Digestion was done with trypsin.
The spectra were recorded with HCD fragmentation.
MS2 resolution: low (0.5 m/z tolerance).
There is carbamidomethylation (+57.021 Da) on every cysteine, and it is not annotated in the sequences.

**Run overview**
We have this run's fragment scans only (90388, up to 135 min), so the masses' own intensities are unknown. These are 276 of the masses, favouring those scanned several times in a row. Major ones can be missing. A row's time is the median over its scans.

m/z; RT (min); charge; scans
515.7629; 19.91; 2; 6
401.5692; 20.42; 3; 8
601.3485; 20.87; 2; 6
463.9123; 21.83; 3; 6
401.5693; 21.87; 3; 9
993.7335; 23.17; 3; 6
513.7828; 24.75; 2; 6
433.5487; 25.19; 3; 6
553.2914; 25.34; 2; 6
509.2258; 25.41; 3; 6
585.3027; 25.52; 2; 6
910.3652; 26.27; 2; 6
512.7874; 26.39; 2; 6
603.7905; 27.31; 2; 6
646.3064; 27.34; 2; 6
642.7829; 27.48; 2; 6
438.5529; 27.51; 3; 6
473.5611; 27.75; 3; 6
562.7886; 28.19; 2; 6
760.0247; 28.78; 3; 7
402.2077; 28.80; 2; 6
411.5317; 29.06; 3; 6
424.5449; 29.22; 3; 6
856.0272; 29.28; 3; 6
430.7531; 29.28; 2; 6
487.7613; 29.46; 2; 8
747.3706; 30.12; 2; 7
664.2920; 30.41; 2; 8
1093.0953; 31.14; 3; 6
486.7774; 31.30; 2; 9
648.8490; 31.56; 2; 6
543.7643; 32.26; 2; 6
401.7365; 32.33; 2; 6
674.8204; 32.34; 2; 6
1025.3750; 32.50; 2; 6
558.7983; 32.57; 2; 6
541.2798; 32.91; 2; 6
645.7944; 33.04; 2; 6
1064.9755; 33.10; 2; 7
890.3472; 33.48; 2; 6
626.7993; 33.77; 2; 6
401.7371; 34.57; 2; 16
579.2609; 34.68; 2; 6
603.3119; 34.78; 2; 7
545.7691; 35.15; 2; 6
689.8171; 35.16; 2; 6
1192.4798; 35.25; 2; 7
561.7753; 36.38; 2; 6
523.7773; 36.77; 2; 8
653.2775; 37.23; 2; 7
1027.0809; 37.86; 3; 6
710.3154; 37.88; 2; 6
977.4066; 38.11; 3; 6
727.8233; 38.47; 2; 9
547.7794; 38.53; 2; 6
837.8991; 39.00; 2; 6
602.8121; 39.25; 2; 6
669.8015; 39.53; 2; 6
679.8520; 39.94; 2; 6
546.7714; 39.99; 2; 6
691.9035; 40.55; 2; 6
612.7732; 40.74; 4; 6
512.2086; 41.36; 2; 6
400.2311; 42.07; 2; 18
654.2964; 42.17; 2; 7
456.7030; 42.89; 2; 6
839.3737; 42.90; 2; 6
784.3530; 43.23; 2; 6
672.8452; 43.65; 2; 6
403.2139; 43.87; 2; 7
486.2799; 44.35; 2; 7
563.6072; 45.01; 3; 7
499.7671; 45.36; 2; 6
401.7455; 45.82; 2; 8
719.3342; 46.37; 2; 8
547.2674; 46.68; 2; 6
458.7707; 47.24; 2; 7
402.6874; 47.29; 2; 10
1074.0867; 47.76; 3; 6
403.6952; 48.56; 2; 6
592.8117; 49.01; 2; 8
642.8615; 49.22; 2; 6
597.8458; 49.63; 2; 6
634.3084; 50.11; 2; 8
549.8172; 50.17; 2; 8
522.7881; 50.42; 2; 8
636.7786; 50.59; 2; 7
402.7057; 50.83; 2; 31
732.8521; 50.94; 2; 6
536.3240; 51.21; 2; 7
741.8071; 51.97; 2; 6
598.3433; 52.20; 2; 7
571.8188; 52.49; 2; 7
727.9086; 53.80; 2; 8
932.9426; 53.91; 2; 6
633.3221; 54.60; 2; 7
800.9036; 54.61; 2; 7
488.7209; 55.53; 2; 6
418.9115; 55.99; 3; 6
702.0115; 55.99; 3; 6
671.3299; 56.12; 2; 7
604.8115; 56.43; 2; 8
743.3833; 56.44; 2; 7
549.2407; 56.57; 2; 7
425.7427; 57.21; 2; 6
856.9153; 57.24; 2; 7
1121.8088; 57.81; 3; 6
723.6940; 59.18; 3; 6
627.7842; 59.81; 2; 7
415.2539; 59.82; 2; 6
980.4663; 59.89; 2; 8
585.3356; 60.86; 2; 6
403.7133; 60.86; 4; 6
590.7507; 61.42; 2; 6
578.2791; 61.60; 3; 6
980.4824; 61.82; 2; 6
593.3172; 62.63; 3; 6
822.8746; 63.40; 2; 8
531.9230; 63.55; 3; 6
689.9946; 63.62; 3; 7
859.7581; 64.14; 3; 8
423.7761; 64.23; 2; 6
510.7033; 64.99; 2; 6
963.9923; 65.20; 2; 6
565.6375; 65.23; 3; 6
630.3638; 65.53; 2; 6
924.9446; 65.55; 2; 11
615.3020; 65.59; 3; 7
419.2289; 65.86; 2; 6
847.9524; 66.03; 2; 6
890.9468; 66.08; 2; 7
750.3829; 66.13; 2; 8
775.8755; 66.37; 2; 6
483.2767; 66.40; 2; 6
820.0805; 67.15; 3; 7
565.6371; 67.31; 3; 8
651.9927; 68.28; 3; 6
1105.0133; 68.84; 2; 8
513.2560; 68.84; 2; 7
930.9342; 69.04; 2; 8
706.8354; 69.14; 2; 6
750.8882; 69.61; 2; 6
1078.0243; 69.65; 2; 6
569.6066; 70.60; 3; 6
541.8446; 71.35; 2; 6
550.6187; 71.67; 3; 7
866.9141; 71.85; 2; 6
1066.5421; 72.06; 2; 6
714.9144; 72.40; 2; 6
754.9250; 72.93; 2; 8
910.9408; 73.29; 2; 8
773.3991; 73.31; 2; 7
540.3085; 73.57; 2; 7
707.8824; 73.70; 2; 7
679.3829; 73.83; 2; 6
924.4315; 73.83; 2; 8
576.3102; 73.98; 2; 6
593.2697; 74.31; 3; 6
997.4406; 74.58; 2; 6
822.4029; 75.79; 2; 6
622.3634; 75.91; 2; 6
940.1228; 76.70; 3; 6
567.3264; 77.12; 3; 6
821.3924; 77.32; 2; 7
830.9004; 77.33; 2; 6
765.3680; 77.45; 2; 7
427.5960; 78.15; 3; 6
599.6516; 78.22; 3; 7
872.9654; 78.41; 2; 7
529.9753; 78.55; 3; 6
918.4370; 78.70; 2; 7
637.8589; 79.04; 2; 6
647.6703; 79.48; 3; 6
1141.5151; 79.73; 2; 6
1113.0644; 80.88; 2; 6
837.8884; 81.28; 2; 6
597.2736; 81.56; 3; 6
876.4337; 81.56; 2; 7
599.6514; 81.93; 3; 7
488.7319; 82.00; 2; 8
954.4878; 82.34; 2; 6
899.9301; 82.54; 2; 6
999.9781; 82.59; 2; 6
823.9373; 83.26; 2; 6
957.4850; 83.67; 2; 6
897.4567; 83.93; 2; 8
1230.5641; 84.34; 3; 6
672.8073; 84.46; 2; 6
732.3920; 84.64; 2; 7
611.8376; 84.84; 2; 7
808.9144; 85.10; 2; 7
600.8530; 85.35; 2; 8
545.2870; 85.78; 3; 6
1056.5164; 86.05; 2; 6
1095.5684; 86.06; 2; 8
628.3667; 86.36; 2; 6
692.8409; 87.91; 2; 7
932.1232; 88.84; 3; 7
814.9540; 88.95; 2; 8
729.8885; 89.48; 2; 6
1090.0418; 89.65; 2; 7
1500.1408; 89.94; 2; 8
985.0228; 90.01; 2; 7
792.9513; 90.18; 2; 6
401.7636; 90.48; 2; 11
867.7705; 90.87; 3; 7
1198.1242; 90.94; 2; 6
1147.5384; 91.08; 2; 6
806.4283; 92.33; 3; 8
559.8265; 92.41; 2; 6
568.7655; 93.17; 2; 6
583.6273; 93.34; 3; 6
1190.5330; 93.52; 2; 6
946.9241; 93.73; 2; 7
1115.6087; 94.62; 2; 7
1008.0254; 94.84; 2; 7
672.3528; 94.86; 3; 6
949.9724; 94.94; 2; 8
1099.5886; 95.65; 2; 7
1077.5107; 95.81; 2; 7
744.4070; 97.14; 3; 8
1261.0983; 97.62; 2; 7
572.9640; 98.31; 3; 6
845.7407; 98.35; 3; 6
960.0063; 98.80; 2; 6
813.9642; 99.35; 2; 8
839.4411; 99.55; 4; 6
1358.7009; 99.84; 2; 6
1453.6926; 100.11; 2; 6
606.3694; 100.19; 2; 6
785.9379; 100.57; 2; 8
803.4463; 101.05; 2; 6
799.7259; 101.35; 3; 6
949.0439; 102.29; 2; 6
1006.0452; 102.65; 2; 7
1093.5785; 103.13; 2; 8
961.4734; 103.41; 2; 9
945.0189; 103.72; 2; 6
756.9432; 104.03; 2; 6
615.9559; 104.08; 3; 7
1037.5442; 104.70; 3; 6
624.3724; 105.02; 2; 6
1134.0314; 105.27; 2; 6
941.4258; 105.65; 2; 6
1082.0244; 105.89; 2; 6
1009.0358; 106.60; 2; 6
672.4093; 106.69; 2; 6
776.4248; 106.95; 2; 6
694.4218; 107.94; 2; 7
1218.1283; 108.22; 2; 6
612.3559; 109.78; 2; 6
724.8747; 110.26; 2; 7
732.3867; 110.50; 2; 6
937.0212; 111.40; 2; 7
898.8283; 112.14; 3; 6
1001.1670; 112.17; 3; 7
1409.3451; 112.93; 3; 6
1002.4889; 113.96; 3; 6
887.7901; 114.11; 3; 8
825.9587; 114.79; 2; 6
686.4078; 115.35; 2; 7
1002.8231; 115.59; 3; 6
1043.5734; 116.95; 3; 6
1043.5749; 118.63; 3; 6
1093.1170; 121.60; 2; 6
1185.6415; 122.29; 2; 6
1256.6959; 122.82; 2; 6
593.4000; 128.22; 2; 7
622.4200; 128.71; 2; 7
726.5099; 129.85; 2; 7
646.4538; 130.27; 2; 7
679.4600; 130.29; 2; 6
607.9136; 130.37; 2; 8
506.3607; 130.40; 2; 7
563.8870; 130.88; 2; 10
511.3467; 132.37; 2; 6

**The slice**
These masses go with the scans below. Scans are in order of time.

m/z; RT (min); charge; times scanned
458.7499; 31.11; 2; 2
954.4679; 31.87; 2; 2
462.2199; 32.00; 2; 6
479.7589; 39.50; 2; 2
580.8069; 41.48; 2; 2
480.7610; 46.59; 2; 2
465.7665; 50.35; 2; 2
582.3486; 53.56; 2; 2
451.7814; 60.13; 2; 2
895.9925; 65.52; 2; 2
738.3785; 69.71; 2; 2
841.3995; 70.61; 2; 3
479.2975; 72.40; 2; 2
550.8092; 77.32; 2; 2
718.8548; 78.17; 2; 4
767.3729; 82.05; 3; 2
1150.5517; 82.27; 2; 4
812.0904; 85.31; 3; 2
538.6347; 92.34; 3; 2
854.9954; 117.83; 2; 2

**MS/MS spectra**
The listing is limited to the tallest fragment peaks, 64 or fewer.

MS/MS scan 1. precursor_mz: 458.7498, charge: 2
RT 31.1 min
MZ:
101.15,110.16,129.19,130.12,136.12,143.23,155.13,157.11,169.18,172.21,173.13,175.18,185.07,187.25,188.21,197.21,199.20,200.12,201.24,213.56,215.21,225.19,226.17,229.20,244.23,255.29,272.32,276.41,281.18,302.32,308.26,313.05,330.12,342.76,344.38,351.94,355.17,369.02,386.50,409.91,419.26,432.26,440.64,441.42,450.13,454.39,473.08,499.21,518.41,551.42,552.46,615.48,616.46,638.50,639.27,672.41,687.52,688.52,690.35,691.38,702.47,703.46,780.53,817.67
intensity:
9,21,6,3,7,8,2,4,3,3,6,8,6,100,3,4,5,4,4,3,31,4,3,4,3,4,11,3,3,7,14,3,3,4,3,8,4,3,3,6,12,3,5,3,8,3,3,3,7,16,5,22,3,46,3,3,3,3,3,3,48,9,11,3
Fragment assignments: y(1) (175.18) | y(2) (272.32) | y(3) (419.26) | y(4) (518.41) | y(5) (615.48) | y(5)^2 (308.26) | y(6) (702.47) | y(6)^2 (351.94) | b(2) (215.21) | b(3) (302.32) | y(2)-NH3 (255.29) | b(2)-H2O (197.21) | a(2) (187.25) | precursor-H2O^2 (450.13) | y(5) 13C (616.46) | y(6) 13C (703.46)
Peptide call: TLSPVM(ox)PR, firm

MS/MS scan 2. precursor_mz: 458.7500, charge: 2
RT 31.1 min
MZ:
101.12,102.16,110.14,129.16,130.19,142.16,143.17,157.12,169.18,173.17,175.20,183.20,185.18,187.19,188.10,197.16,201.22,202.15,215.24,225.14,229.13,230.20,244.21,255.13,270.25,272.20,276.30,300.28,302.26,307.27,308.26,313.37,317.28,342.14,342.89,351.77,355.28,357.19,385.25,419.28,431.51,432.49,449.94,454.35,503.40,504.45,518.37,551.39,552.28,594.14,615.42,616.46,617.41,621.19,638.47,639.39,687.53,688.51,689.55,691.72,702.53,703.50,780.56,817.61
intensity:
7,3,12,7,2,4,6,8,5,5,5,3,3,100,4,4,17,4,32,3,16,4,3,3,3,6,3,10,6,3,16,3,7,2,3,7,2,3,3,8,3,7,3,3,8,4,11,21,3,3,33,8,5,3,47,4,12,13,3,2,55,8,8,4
The same precursor as scan 1 and at about the same time. The peaks in common include scan 1's y(1), y(2), y(3), y(4), y(5), y(5)^2, y(6) and y(6)^2.
Fragment assignments: y(1) (175.20) | y(2) (272.20) | y(3) (419.28) | y(4) (518.37) | y(5) (615.42) | y(5)^2 (308.26) | y(6) (702.53) | y(6)^2 (351.77) | b(2) (215.24) | b(3) (302.26) | b(2)-H2O (197.16) | a(2) (187.19) | y(5) 13C (616.46) | y(6) 13C (703.50)
Peptide call: TLSPVM(ox)PR, firm

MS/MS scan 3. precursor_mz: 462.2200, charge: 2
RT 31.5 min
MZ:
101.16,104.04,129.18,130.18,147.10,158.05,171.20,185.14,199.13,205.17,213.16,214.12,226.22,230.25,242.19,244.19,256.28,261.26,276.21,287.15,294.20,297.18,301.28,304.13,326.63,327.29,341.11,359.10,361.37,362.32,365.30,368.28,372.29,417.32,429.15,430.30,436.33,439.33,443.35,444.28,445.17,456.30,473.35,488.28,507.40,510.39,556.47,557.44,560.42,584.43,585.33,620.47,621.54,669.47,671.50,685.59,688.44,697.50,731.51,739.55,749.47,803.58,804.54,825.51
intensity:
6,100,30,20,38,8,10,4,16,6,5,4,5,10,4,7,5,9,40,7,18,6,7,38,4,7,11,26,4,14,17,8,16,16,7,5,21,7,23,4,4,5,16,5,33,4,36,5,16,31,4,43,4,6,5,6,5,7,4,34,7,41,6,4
Fragment assignments: -
Peptide call: no confident match

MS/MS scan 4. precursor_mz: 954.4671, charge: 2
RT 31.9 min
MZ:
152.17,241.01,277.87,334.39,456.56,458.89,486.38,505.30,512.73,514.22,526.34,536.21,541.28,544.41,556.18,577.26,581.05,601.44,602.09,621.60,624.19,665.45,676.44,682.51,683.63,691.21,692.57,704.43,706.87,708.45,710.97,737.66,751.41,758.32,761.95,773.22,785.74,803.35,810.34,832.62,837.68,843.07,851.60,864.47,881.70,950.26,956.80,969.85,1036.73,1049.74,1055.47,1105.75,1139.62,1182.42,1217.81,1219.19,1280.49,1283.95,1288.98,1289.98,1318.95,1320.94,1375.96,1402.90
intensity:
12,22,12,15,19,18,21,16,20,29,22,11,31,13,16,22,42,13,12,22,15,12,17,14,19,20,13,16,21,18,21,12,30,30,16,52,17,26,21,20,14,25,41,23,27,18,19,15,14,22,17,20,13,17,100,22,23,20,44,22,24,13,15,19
Fragment assignments: y(5) (514.22) | y(7) (682.51) | y(8) (810.34) | y(9) (881.70) | y(11) (1049.74) | y(13) (1217.81) | y(14) (1288.98) | y(15) (1375.96) | b(8) (691.21) | y(7)-NH3 (665.45) | a(6) (505.30) | y(14) 13C (1289.98)
Peptide call: ADAM(ox)GASAPAPAAQPAPQAAK, good

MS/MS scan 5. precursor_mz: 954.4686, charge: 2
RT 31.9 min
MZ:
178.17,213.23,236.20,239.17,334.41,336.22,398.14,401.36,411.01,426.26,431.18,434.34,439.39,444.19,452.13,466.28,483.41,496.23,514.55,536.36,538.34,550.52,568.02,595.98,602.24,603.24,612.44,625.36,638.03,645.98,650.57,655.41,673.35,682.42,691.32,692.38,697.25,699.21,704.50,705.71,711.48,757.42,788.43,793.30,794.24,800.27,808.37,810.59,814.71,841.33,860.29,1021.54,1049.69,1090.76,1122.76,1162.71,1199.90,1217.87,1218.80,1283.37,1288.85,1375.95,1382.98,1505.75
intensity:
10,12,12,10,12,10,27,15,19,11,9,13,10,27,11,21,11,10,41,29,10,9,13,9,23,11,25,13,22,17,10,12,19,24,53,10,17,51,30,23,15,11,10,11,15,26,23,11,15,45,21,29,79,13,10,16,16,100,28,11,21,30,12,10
The same precursor as scan 4 and at about the same time. The peaks in common include that scan's b(8), y(5), y(7), y(8), y(11), y(13), y(14) and y(15).
Fragment assignments: y(5) (514.55) | y(7) (682.42) | y(8) (810.59) | y(11) (1049.69) | y(13) (1217.87) | y(14) (1288.85) | y(15) (1375.95) | b(8) (691.32) | b(9) (788.43) | b(5)-H2O (444.19) | b(7)-H2O (602.24) | b(8)-H2O (673.35) | b(10)-H2O (841.33) | a(5) (434.34) | b(7)-H2O 13C (603.24) | b(8) 13C (692.38) | y(13) 13C (1218.80)
Peptide call: ADAM(ox)GASAPAPAAQPAPQAAK, good

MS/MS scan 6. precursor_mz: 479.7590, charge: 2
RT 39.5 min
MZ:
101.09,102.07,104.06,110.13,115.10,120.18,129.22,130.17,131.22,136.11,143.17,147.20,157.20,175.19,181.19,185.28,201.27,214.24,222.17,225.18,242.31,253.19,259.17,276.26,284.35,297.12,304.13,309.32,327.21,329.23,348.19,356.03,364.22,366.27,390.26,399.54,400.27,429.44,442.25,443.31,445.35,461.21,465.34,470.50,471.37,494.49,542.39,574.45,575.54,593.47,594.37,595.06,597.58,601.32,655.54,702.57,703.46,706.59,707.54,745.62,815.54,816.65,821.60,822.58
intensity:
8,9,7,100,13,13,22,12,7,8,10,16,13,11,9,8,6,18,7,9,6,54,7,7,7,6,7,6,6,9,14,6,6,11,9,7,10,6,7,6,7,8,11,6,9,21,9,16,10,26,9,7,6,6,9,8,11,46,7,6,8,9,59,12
Fragment assignments: y(1) (175.19) | y(2) (276.26) | y(4) (494.49) | y(5) (593.47) | y(6) (706.59) | y(7) (821.60) | b(2) (253.19) | b(3) (366.27) | b(4) (465.34) | y(1)-H2O (157.20) | y(2)-NH3 (259.17) | b(3)-H2O (348.19) | a(2) (225.18) | immonium F (120.18) | y(5) 13C (594.37) | y(6) 13C (707.54) | y(7) 13C (822.58)
Peptide call: HDIVAFTR, firm

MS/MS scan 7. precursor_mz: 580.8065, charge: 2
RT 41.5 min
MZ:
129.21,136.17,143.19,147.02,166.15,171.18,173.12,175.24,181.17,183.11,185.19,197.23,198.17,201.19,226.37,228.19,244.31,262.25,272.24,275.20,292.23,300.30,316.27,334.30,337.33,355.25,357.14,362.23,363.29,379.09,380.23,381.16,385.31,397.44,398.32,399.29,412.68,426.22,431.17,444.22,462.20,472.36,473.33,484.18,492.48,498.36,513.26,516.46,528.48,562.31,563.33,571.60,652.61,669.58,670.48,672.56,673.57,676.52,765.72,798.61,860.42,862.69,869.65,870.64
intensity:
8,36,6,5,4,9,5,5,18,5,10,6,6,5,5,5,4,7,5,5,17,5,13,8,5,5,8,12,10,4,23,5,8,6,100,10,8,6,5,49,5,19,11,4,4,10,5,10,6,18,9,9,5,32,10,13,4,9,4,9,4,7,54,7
Fragment assignments: y(1) (175.24) | y(4) (444.22) | y(6) (669.58) | y(7) (798.61) | y(8) (869.65) | b(2) (292.23) | b(3) (363.29) | b(2)-NH3 (275.20) | y(6) 13C (670.48) | y(8) 13C (870.64)
Peptide call: YQAEPQIVGR, firm

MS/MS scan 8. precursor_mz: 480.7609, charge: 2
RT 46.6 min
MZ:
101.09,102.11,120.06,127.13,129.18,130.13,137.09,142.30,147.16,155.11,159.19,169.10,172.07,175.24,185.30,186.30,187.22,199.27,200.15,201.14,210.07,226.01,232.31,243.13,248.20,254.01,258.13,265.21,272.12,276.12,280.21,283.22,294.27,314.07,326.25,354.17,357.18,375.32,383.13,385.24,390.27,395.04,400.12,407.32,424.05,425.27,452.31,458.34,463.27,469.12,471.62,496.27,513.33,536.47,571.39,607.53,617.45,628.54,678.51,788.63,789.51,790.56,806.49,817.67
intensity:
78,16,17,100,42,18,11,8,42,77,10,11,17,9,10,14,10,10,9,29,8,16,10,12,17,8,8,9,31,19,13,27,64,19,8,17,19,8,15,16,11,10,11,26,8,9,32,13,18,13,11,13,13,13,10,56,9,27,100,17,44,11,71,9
Fragment assignments: y(1) (147.16) | y(2) (294.27) | y(3) (407.32) | y(4) (536.47) | y(5) (607.53) | y(6) (678.51) | y(7) (806.49) | y(8)^2 (452.31) | b(2) (155.11) | b(3) (283.22) | b(4) (354.17) | b(5) (425.27) | y(1)-H2O (129.18) | y(3)-NH3 (390.27) | b(2)-H2O (137.09) | b(3)-H2O (265.21) | a(2) (127.13) | immonium F (120.06)
Peptide call: GPQAAEIFK, firm

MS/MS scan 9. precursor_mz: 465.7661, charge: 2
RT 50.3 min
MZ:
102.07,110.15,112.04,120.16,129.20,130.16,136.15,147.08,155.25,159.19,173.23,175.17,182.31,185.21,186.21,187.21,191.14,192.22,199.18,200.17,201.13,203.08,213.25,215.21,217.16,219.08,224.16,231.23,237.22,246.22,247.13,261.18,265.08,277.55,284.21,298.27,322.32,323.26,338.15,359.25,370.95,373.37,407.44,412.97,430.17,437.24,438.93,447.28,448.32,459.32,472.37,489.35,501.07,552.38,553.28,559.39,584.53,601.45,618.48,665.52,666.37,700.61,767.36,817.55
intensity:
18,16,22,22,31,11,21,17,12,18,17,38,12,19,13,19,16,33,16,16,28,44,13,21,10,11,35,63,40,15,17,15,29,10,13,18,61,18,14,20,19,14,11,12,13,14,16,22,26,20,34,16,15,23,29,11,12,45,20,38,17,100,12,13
Fragment assignments: y(1) (175.17) | y(2) (246.22) | y(3) (359.25) | y(4) (472.37) | y(5) (601.45) | y(6) (700.61) | b(2) (231.23) | b(4) (459.32) | b(2)-H2O (213.25) | a(2) (203.08)
Peptide call: TEVELLAR, firm

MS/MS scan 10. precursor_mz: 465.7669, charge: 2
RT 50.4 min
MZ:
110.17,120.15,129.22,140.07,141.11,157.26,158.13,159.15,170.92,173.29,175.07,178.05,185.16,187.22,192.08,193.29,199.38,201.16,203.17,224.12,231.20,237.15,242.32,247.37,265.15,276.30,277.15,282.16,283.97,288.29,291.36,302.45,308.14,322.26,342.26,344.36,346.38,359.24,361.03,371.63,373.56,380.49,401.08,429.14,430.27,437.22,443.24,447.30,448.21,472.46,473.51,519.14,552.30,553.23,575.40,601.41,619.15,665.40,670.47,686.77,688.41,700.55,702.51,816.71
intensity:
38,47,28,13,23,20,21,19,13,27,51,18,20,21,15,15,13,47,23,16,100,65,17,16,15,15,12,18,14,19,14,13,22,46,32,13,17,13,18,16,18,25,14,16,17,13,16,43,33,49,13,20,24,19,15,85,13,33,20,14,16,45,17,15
The same precursor as scan 9 and at about the same time. The peaks in common include that scan's b(2), y(1), y(3), y(4), y(5) and y(6).
Fragment assignments: y(1) (175.07) | y(3) (359.24) | y(4) (472.46) | y(5) (601.41) | y(6) (700.55) | b(2) (231.20) | y(1)-NH3 (158.13) | a(2) (203.17) | y(4) 13C (473.51)
Peptide call: TEVELLAR, firm

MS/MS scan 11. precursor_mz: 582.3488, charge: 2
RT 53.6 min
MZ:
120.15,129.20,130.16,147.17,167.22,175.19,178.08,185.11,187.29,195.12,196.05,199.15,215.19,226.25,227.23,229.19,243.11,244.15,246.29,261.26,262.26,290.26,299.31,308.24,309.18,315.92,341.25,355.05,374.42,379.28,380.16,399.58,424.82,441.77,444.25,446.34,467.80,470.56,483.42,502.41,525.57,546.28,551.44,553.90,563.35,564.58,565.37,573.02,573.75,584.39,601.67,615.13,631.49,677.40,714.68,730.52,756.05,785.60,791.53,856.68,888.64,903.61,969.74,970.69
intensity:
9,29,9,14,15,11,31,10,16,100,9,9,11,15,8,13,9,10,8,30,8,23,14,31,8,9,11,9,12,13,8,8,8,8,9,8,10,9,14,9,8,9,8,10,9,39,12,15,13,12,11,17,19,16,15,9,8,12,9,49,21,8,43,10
Fragment assignments: y(1) (147.17) | y(2) (261.26) | y(3) (374.42) | y(6) (714.68) | y(7) (785.60) | y(8) (856.68) | y(9) (969.74) | y(10)^2 (553.90) | b(2) (195.12) | b(3) (308.24) | b(4) (379.28) | b(6) (563.35) | b(7) (677.40) | b(9) (903.61) | y(1)-H2O (129.20) | y(5)-NH3 (584.39) | b(3)-H2O (290.26) | a(2) (167.22) | precursor-H2O^2 (573.75) | y(9) 13C (970.69)
Peptide call: GHLAAINLINK, firm

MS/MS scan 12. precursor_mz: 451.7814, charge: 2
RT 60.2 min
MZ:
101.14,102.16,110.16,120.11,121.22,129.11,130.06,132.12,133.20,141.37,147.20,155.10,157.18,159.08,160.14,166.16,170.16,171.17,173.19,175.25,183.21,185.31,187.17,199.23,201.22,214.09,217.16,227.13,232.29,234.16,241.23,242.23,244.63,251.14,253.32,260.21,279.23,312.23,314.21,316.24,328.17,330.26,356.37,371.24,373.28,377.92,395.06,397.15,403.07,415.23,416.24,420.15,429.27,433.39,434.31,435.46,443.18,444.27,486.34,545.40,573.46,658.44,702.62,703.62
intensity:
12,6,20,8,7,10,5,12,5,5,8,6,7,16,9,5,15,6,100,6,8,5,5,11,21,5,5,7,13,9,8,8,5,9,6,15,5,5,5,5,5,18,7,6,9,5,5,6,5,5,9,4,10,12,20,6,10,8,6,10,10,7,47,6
Fragment assignments: y(1) (147.20) | y(2) (260.21) | y(3) (373.28) | y(4) (486.34) | y(5) (573.46) | y(6) (702.62) | b(2) (201.22) | b(3) (330.26) | y(1)-H2O (129.11) | y(3)-NH3 (356.37) | b(2)-H2O (183.21) | b(3)-H2O (312.23) | a(2) (173.19) | y(6) 13C (703.62)
Peptide call: TVESILLK, good

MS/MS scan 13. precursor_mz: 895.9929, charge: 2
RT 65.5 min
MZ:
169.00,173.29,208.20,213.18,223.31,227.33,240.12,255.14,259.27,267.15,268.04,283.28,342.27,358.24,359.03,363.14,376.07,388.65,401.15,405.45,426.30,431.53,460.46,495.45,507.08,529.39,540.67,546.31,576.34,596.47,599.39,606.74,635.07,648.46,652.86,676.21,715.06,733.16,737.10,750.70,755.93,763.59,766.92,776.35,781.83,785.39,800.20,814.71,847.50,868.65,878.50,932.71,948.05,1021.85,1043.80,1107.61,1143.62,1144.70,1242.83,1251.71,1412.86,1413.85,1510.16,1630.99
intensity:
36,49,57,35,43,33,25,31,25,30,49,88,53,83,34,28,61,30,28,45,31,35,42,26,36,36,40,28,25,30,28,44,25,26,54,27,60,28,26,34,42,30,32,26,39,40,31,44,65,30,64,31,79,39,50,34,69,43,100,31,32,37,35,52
Fragment assignments: y(3) (401.15) | y(10) (1143.62) | y(11) (1242.83) | y(13) (1412.86) | b(2) (169.00) | b(7) (648.46) | y(10) 13C (1144.70)
Peptide call: APLPAVVTTQQGLNEPR, good

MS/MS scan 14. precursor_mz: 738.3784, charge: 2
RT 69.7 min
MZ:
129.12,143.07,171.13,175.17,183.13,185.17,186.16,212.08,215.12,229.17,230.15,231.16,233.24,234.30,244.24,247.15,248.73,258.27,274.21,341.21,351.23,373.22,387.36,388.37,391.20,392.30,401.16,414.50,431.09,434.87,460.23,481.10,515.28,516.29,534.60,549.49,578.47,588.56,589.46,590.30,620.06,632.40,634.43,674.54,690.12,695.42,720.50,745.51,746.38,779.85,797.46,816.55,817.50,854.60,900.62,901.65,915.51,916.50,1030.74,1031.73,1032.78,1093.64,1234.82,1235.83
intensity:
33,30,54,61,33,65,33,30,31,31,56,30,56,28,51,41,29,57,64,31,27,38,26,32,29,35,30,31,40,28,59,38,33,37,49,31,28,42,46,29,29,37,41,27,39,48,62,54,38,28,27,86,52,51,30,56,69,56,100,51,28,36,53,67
Fragment assignments: y(1) (175.17) | y(2) (274.21) | y(3) (387.36) | y(4) (516.29) | y(6) (745.51) | y(7) (816.55) | y(8) (915.51) | y(9) (1030.74) | y(10)^2 (589.46) | y(11) (1234.82) | b(2) (171.13) | a(2) (143.07) | y(7) 13C (817.50) | y(9) 13C (1031.73)
Peptide call: VAAGFDVADNEIVR, firm

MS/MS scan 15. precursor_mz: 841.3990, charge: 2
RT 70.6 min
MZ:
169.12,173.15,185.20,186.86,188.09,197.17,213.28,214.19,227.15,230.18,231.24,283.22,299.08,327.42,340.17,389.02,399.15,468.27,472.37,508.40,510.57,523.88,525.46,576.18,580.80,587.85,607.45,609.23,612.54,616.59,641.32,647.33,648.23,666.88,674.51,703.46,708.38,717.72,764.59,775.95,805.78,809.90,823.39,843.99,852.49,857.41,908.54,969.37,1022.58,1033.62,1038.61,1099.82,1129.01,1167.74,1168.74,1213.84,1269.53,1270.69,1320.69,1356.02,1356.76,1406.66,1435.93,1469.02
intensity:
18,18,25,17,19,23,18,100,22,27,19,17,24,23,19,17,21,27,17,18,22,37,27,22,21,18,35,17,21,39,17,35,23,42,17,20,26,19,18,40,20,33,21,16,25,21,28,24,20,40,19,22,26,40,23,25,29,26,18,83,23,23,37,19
Fragment assignments: y(7) (852.49) | y(9) (1038.61) | y(10) (1167.74) | y(12) (1356.02) | y(13) (1469.02) | b(2) (214.19) | b(3) (327.42) | b(2)-NH3 (197.17) | y(10) 13C (1168.74)
Peptide call: VNLSTEADNYEADLK, good

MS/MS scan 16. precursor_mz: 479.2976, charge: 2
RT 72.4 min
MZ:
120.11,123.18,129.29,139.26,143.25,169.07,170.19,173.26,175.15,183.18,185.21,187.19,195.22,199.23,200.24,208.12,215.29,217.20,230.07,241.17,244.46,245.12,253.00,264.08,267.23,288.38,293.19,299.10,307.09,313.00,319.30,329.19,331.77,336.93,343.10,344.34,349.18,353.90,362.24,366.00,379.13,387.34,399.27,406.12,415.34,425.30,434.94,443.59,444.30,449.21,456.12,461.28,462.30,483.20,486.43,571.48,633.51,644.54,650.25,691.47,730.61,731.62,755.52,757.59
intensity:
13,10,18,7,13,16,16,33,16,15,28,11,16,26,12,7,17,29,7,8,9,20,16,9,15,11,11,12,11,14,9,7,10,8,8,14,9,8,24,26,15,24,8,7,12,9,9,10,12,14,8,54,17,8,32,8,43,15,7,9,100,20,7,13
Fragment assignments: y(1) (175.15) | y(2) (288.38) | y(3) (387.34) | y(4) (486.43) | y(5) (633.51) | y(6) (730.61) | y(6)^2 (366.00) | y(7)^2 (415.34) | b(2) (129.29) | b(6) (571.48) | a(8) (755.52) | immonium F (120.11) | y(6) 13C (731.62)
Peptide call: AGVPFVVIR, firm

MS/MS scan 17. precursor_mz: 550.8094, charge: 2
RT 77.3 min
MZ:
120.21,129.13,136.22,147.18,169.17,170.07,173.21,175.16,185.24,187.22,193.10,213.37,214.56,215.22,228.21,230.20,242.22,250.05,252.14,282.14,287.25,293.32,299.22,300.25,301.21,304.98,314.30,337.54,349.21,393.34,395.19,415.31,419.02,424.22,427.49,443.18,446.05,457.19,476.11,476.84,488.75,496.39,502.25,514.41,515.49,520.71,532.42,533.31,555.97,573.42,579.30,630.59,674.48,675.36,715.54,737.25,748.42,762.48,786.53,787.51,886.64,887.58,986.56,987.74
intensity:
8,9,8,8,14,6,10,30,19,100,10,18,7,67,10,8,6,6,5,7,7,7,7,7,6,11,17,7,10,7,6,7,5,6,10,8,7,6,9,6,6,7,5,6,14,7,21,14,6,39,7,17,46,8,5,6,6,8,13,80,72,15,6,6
Fragment assignments: y(1) (175.16) | y(3) (476.11) | y(4) (573.42) | y(4)^2 (287.25) | y(5) (674.48) | y(6) (787.51) | y(7) (886.64) | b(2) (215.22) | b(3) (314.30) | b(4) (427.49) | a(2) (187.22) | y(5) 13C (675.36) | y(7) 13C (887.58)
Peptide call: TLVITPWDR, firm

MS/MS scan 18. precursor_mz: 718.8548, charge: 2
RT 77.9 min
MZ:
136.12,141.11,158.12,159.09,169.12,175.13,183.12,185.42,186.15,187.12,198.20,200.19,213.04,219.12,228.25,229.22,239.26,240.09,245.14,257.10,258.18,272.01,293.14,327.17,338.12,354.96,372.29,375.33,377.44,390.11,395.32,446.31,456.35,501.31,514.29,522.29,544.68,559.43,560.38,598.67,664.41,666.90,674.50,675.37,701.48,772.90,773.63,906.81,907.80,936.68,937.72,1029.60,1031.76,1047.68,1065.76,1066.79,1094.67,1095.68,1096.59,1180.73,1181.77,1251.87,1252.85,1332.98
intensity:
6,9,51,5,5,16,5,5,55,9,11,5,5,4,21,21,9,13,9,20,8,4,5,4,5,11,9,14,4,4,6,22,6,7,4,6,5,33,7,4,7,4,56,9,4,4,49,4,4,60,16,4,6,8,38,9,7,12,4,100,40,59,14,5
Fragment assignments: y(1) (175.13) | y(3) (375.33) | y(4) (446.31) | y(5) (559.43) | y(6) (674.50) | y(7) (773.63) | y(8) (936.68) | y(9) (1065.76) | y(10) (1180.73) | y(11) (1251.87) | b(2) (186.15) | b(3) (257.10) | b(4) (372.29) | b(5) (501.31) | b(6) (664.41) | y(9)-H2O (1047.68) | b(2)-NH3 (169.12) | b(3)-H2O (239.26) | b(3)-NH3 (240.09) | a(2) (158.12) | immonium Y (136.12) | y(5) 13C (560.38) | y(6) 13C (675.37) | y(8) 13C (937.72) | y(9) 13C (1066.79) | y(10) 13C (1181.77) | y(11) 13C (1252.85)
Peptide call: NAADEYVDLASIR, firm

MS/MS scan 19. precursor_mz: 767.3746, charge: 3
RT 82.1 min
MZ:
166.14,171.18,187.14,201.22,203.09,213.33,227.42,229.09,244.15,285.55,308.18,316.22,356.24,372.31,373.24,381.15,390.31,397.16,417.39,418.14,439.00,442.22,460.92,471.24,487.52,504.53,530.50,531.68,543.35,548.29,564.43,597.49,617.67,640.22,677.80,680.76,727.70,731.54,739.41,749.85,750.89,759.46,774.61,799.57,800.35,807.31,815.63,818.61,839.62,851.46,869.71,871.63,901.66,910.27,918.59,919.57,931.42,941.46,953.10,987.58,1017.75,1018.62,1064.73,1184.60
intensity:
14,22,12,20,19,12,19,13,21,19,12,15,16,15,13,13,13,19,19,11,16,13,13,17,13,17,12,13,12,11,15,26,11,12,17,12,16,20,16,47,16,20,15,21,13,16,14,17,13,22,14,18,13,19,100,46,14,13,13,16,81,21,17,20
Fragment assignments: y(3) (417.39) | y(4) (530.50) | y(6) (774.61) | y(8) (918.59) | y(9) (1017.75) | y(13)^2 (680.76) | y(17)^2 (851.46) | b(2) (187.14) | b(8) (799.57) | b(10) (941.46) | b(13) (1184.60) | a(4) (372.31) | y(8) 13C (919.57) | y(9) 13C (1018.62)
Peptide call: GENVQAAEAAGADVVGSDELIER, good

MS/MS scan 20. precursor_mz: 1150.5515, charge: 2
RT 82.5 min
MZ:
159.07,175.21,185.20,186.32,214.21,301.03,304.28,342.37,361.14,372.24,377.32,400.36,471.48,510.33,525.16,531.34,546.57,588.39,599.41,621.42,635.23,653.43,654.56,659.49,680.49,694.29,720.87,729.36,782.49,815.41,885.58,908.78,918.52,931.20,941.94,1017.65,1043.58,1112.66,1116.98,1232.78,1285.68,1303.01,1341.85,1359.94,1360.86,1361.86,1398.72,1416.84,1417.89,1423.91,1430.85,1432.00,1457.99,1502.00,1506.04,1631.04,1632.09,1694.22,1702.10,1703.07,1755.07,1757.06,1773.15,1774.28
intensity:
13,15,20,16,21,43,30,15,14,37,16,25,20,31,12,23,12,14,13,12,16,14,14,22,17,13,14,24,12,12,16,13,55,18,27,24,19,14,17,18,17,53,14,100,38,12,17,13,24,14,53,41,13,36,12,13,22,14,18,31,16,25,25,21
The same neutral mass as scan 19, at another charge and at about the same time. Recurring here: that scan's y(8), y(9) and y(13)^2.
Fragment assignments: y(1) (175.21) | y(2) (304.28) | y(5) (659.49) | y(8) (918.52) | y(9) (1017.65) | y(12) (1303.01) | y(13) (1359.94) | y(13)^2 (680.49) | y(14) (1430.85) | y(15) (1502.00) | y(16) (1631.04) | y(17) (1702.10) | y(18) (1773.15) | b(3) (301.03) | b(4) (400.36) | b(6) (599.41) | y(12)-NH3 (1285.68) | y(13)-H2O (1341.85) | y(18)-H2O (1755.07) | b(5)-H2O (510.33) | b(7)-NH3 (653.43) | b(8)-NH3 (782.49) | a(2) (159.07) | a(4) (372.24) | y(13) 13C (1360.86) | y(14) 13C (1432.00) | y(18) 13C (1774.28)
Peptide call: GENVQAAEAAGADVVGSDELIER, firm

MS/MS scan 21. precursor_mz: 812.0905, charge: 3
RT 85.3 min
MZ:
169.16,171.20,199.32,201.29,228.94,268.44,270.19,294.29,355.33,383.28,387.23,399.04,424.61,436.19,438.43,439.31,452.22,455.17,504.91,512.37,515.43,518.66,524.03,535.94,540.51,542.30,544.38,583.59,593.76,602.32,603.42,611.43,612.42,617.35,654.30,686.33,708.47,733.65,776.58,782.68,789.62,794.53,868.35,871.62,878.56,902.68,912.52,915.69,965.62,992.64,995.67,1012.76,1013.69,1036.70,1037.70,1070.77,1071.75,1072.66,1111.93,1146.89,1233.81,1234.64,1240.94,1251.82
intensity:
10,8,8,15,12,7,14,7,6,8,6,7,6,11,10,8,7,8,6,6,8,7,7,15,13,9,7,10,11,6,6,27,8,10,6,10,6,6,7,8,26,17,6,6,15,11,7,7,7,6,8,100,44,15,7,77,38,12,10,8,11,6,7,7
Fragment assignments: y(7) (789.62) | y(8) (902.68) | y(10) (1070.77) | y(10)^2 (535.94) | b(2) (171.20) | b(4) (383.28) | b(8) (878.56) | b(9) (965.62) | b(10) (1036.70) | b(12) (1251.82) | b(12)-H2O (1233.81) | b(10) 13C (1037.70) | y(10) 13C (1071.75) | b(12)-H2O 13C (1234.64)
Peptide call: VALVDHNESAQSLPALGELDVTR, good

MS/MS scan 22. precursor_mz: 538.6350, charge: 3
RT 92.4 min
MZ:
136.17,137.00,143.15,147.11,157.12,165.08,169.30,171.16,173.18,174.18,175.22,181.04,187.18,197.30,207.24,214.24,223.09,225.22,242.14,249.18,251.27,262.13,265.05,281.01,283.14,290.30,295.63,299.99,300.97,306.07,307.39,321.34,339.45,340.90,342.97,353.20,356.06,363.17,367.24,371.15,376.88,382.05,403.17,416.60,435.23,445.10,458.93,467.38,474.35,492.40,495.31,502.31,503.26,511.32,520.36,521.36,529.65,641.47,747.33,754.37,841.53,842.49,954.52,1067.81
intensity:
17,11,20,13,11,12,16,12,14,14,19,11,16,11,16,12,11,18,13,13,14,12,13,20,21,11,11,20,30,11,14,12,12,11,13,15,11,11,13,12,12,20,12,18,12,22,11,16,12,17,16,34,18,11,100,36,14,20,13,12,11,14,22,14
Fragment assignments: y(1) (147.11) | y(5) (641.47) | y(6) (754.37) | y(7) (841.53) | y(8) (954.52) | y(9) (1067.81) | b(2) (143.15) | b(3) (242.14) | a(3) (214.24) | immonium Y (136.17)
Peptide call: AAVAAYILSLHDELK, good

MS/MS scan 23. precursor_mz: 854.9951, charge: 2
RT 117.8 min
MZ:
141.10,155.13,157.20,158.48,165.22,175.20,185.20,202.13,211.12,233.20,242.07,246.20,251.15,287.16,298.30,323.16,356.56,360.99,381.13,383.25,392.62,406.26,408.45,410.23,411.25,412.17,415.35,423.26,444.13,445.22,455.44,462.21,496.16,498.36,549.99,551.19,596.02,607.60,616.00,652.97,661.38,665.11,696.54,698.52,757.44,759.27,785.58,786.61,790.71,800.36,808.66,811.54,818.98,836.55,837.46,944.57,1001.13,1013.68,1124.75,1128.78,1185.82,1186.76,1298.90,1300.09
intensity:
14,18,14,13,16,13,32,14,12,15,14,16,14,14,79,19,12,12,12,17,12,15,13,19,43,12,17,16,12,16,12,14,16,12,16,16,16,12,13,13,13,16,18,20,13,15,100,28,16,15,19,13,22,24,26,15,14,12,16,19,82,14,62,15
Fragment assignments: y(1) (175.20) | y(7) (785.58) | y(9) (1013.68) | y(10) (1128.78) | y(11) (1185.82) | y(12) (1298.90) | b(2) (185.20) | b(3) (298.30) | b(4) (411.25) | b(7) (696.54) | a(2) or y(1)-H2O (157.20) | b(4) 13C (412.17) | y(7) 13C (786.61) | y(11) 13C (1186.76) | y(12) 13C (1300.09)
Peptide call: IALLLGDLDPALELSR, firm

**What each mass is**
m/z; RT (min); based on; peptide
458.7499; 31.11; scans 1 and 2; TLSPVM(ox)PR
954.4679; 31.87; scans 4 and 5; ADAM(ox)GASAPAPAAQPAPQAAK
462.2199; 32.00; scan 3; unassigned
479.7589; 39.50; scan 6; HDIVAFTR
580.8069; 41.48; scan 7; YQAEPQIVGR
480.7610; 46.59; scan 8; GPQAAEIFK
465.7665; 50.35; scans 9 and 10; TEVELLAR
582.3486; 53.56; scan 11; GHLAAINLINK
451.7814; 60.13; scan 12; TVESILLK
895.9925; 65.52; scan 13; APLPAVVTTQQGLNEPR
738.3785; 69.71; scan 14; VAAGFDVADNEIVR
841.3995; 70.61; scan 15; VNLSTEADNYEADLK
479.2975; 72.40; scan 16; AGVPFVVIR
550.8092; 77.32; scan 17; TLVITPWDR
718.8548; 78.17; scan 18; NAADEYVDLASIR
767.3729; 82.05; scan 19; GENVQAAEAAGADVVGSDELIER
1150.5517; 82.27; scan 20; GENVQAAEAAGADVVGSDELIER
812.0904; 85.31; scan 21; VALVDHNESAQSLPALGELDVTR
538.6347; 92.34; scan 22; AAVAAYILSLHDELK
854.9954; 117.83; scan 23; IALLLGDLDPALELSR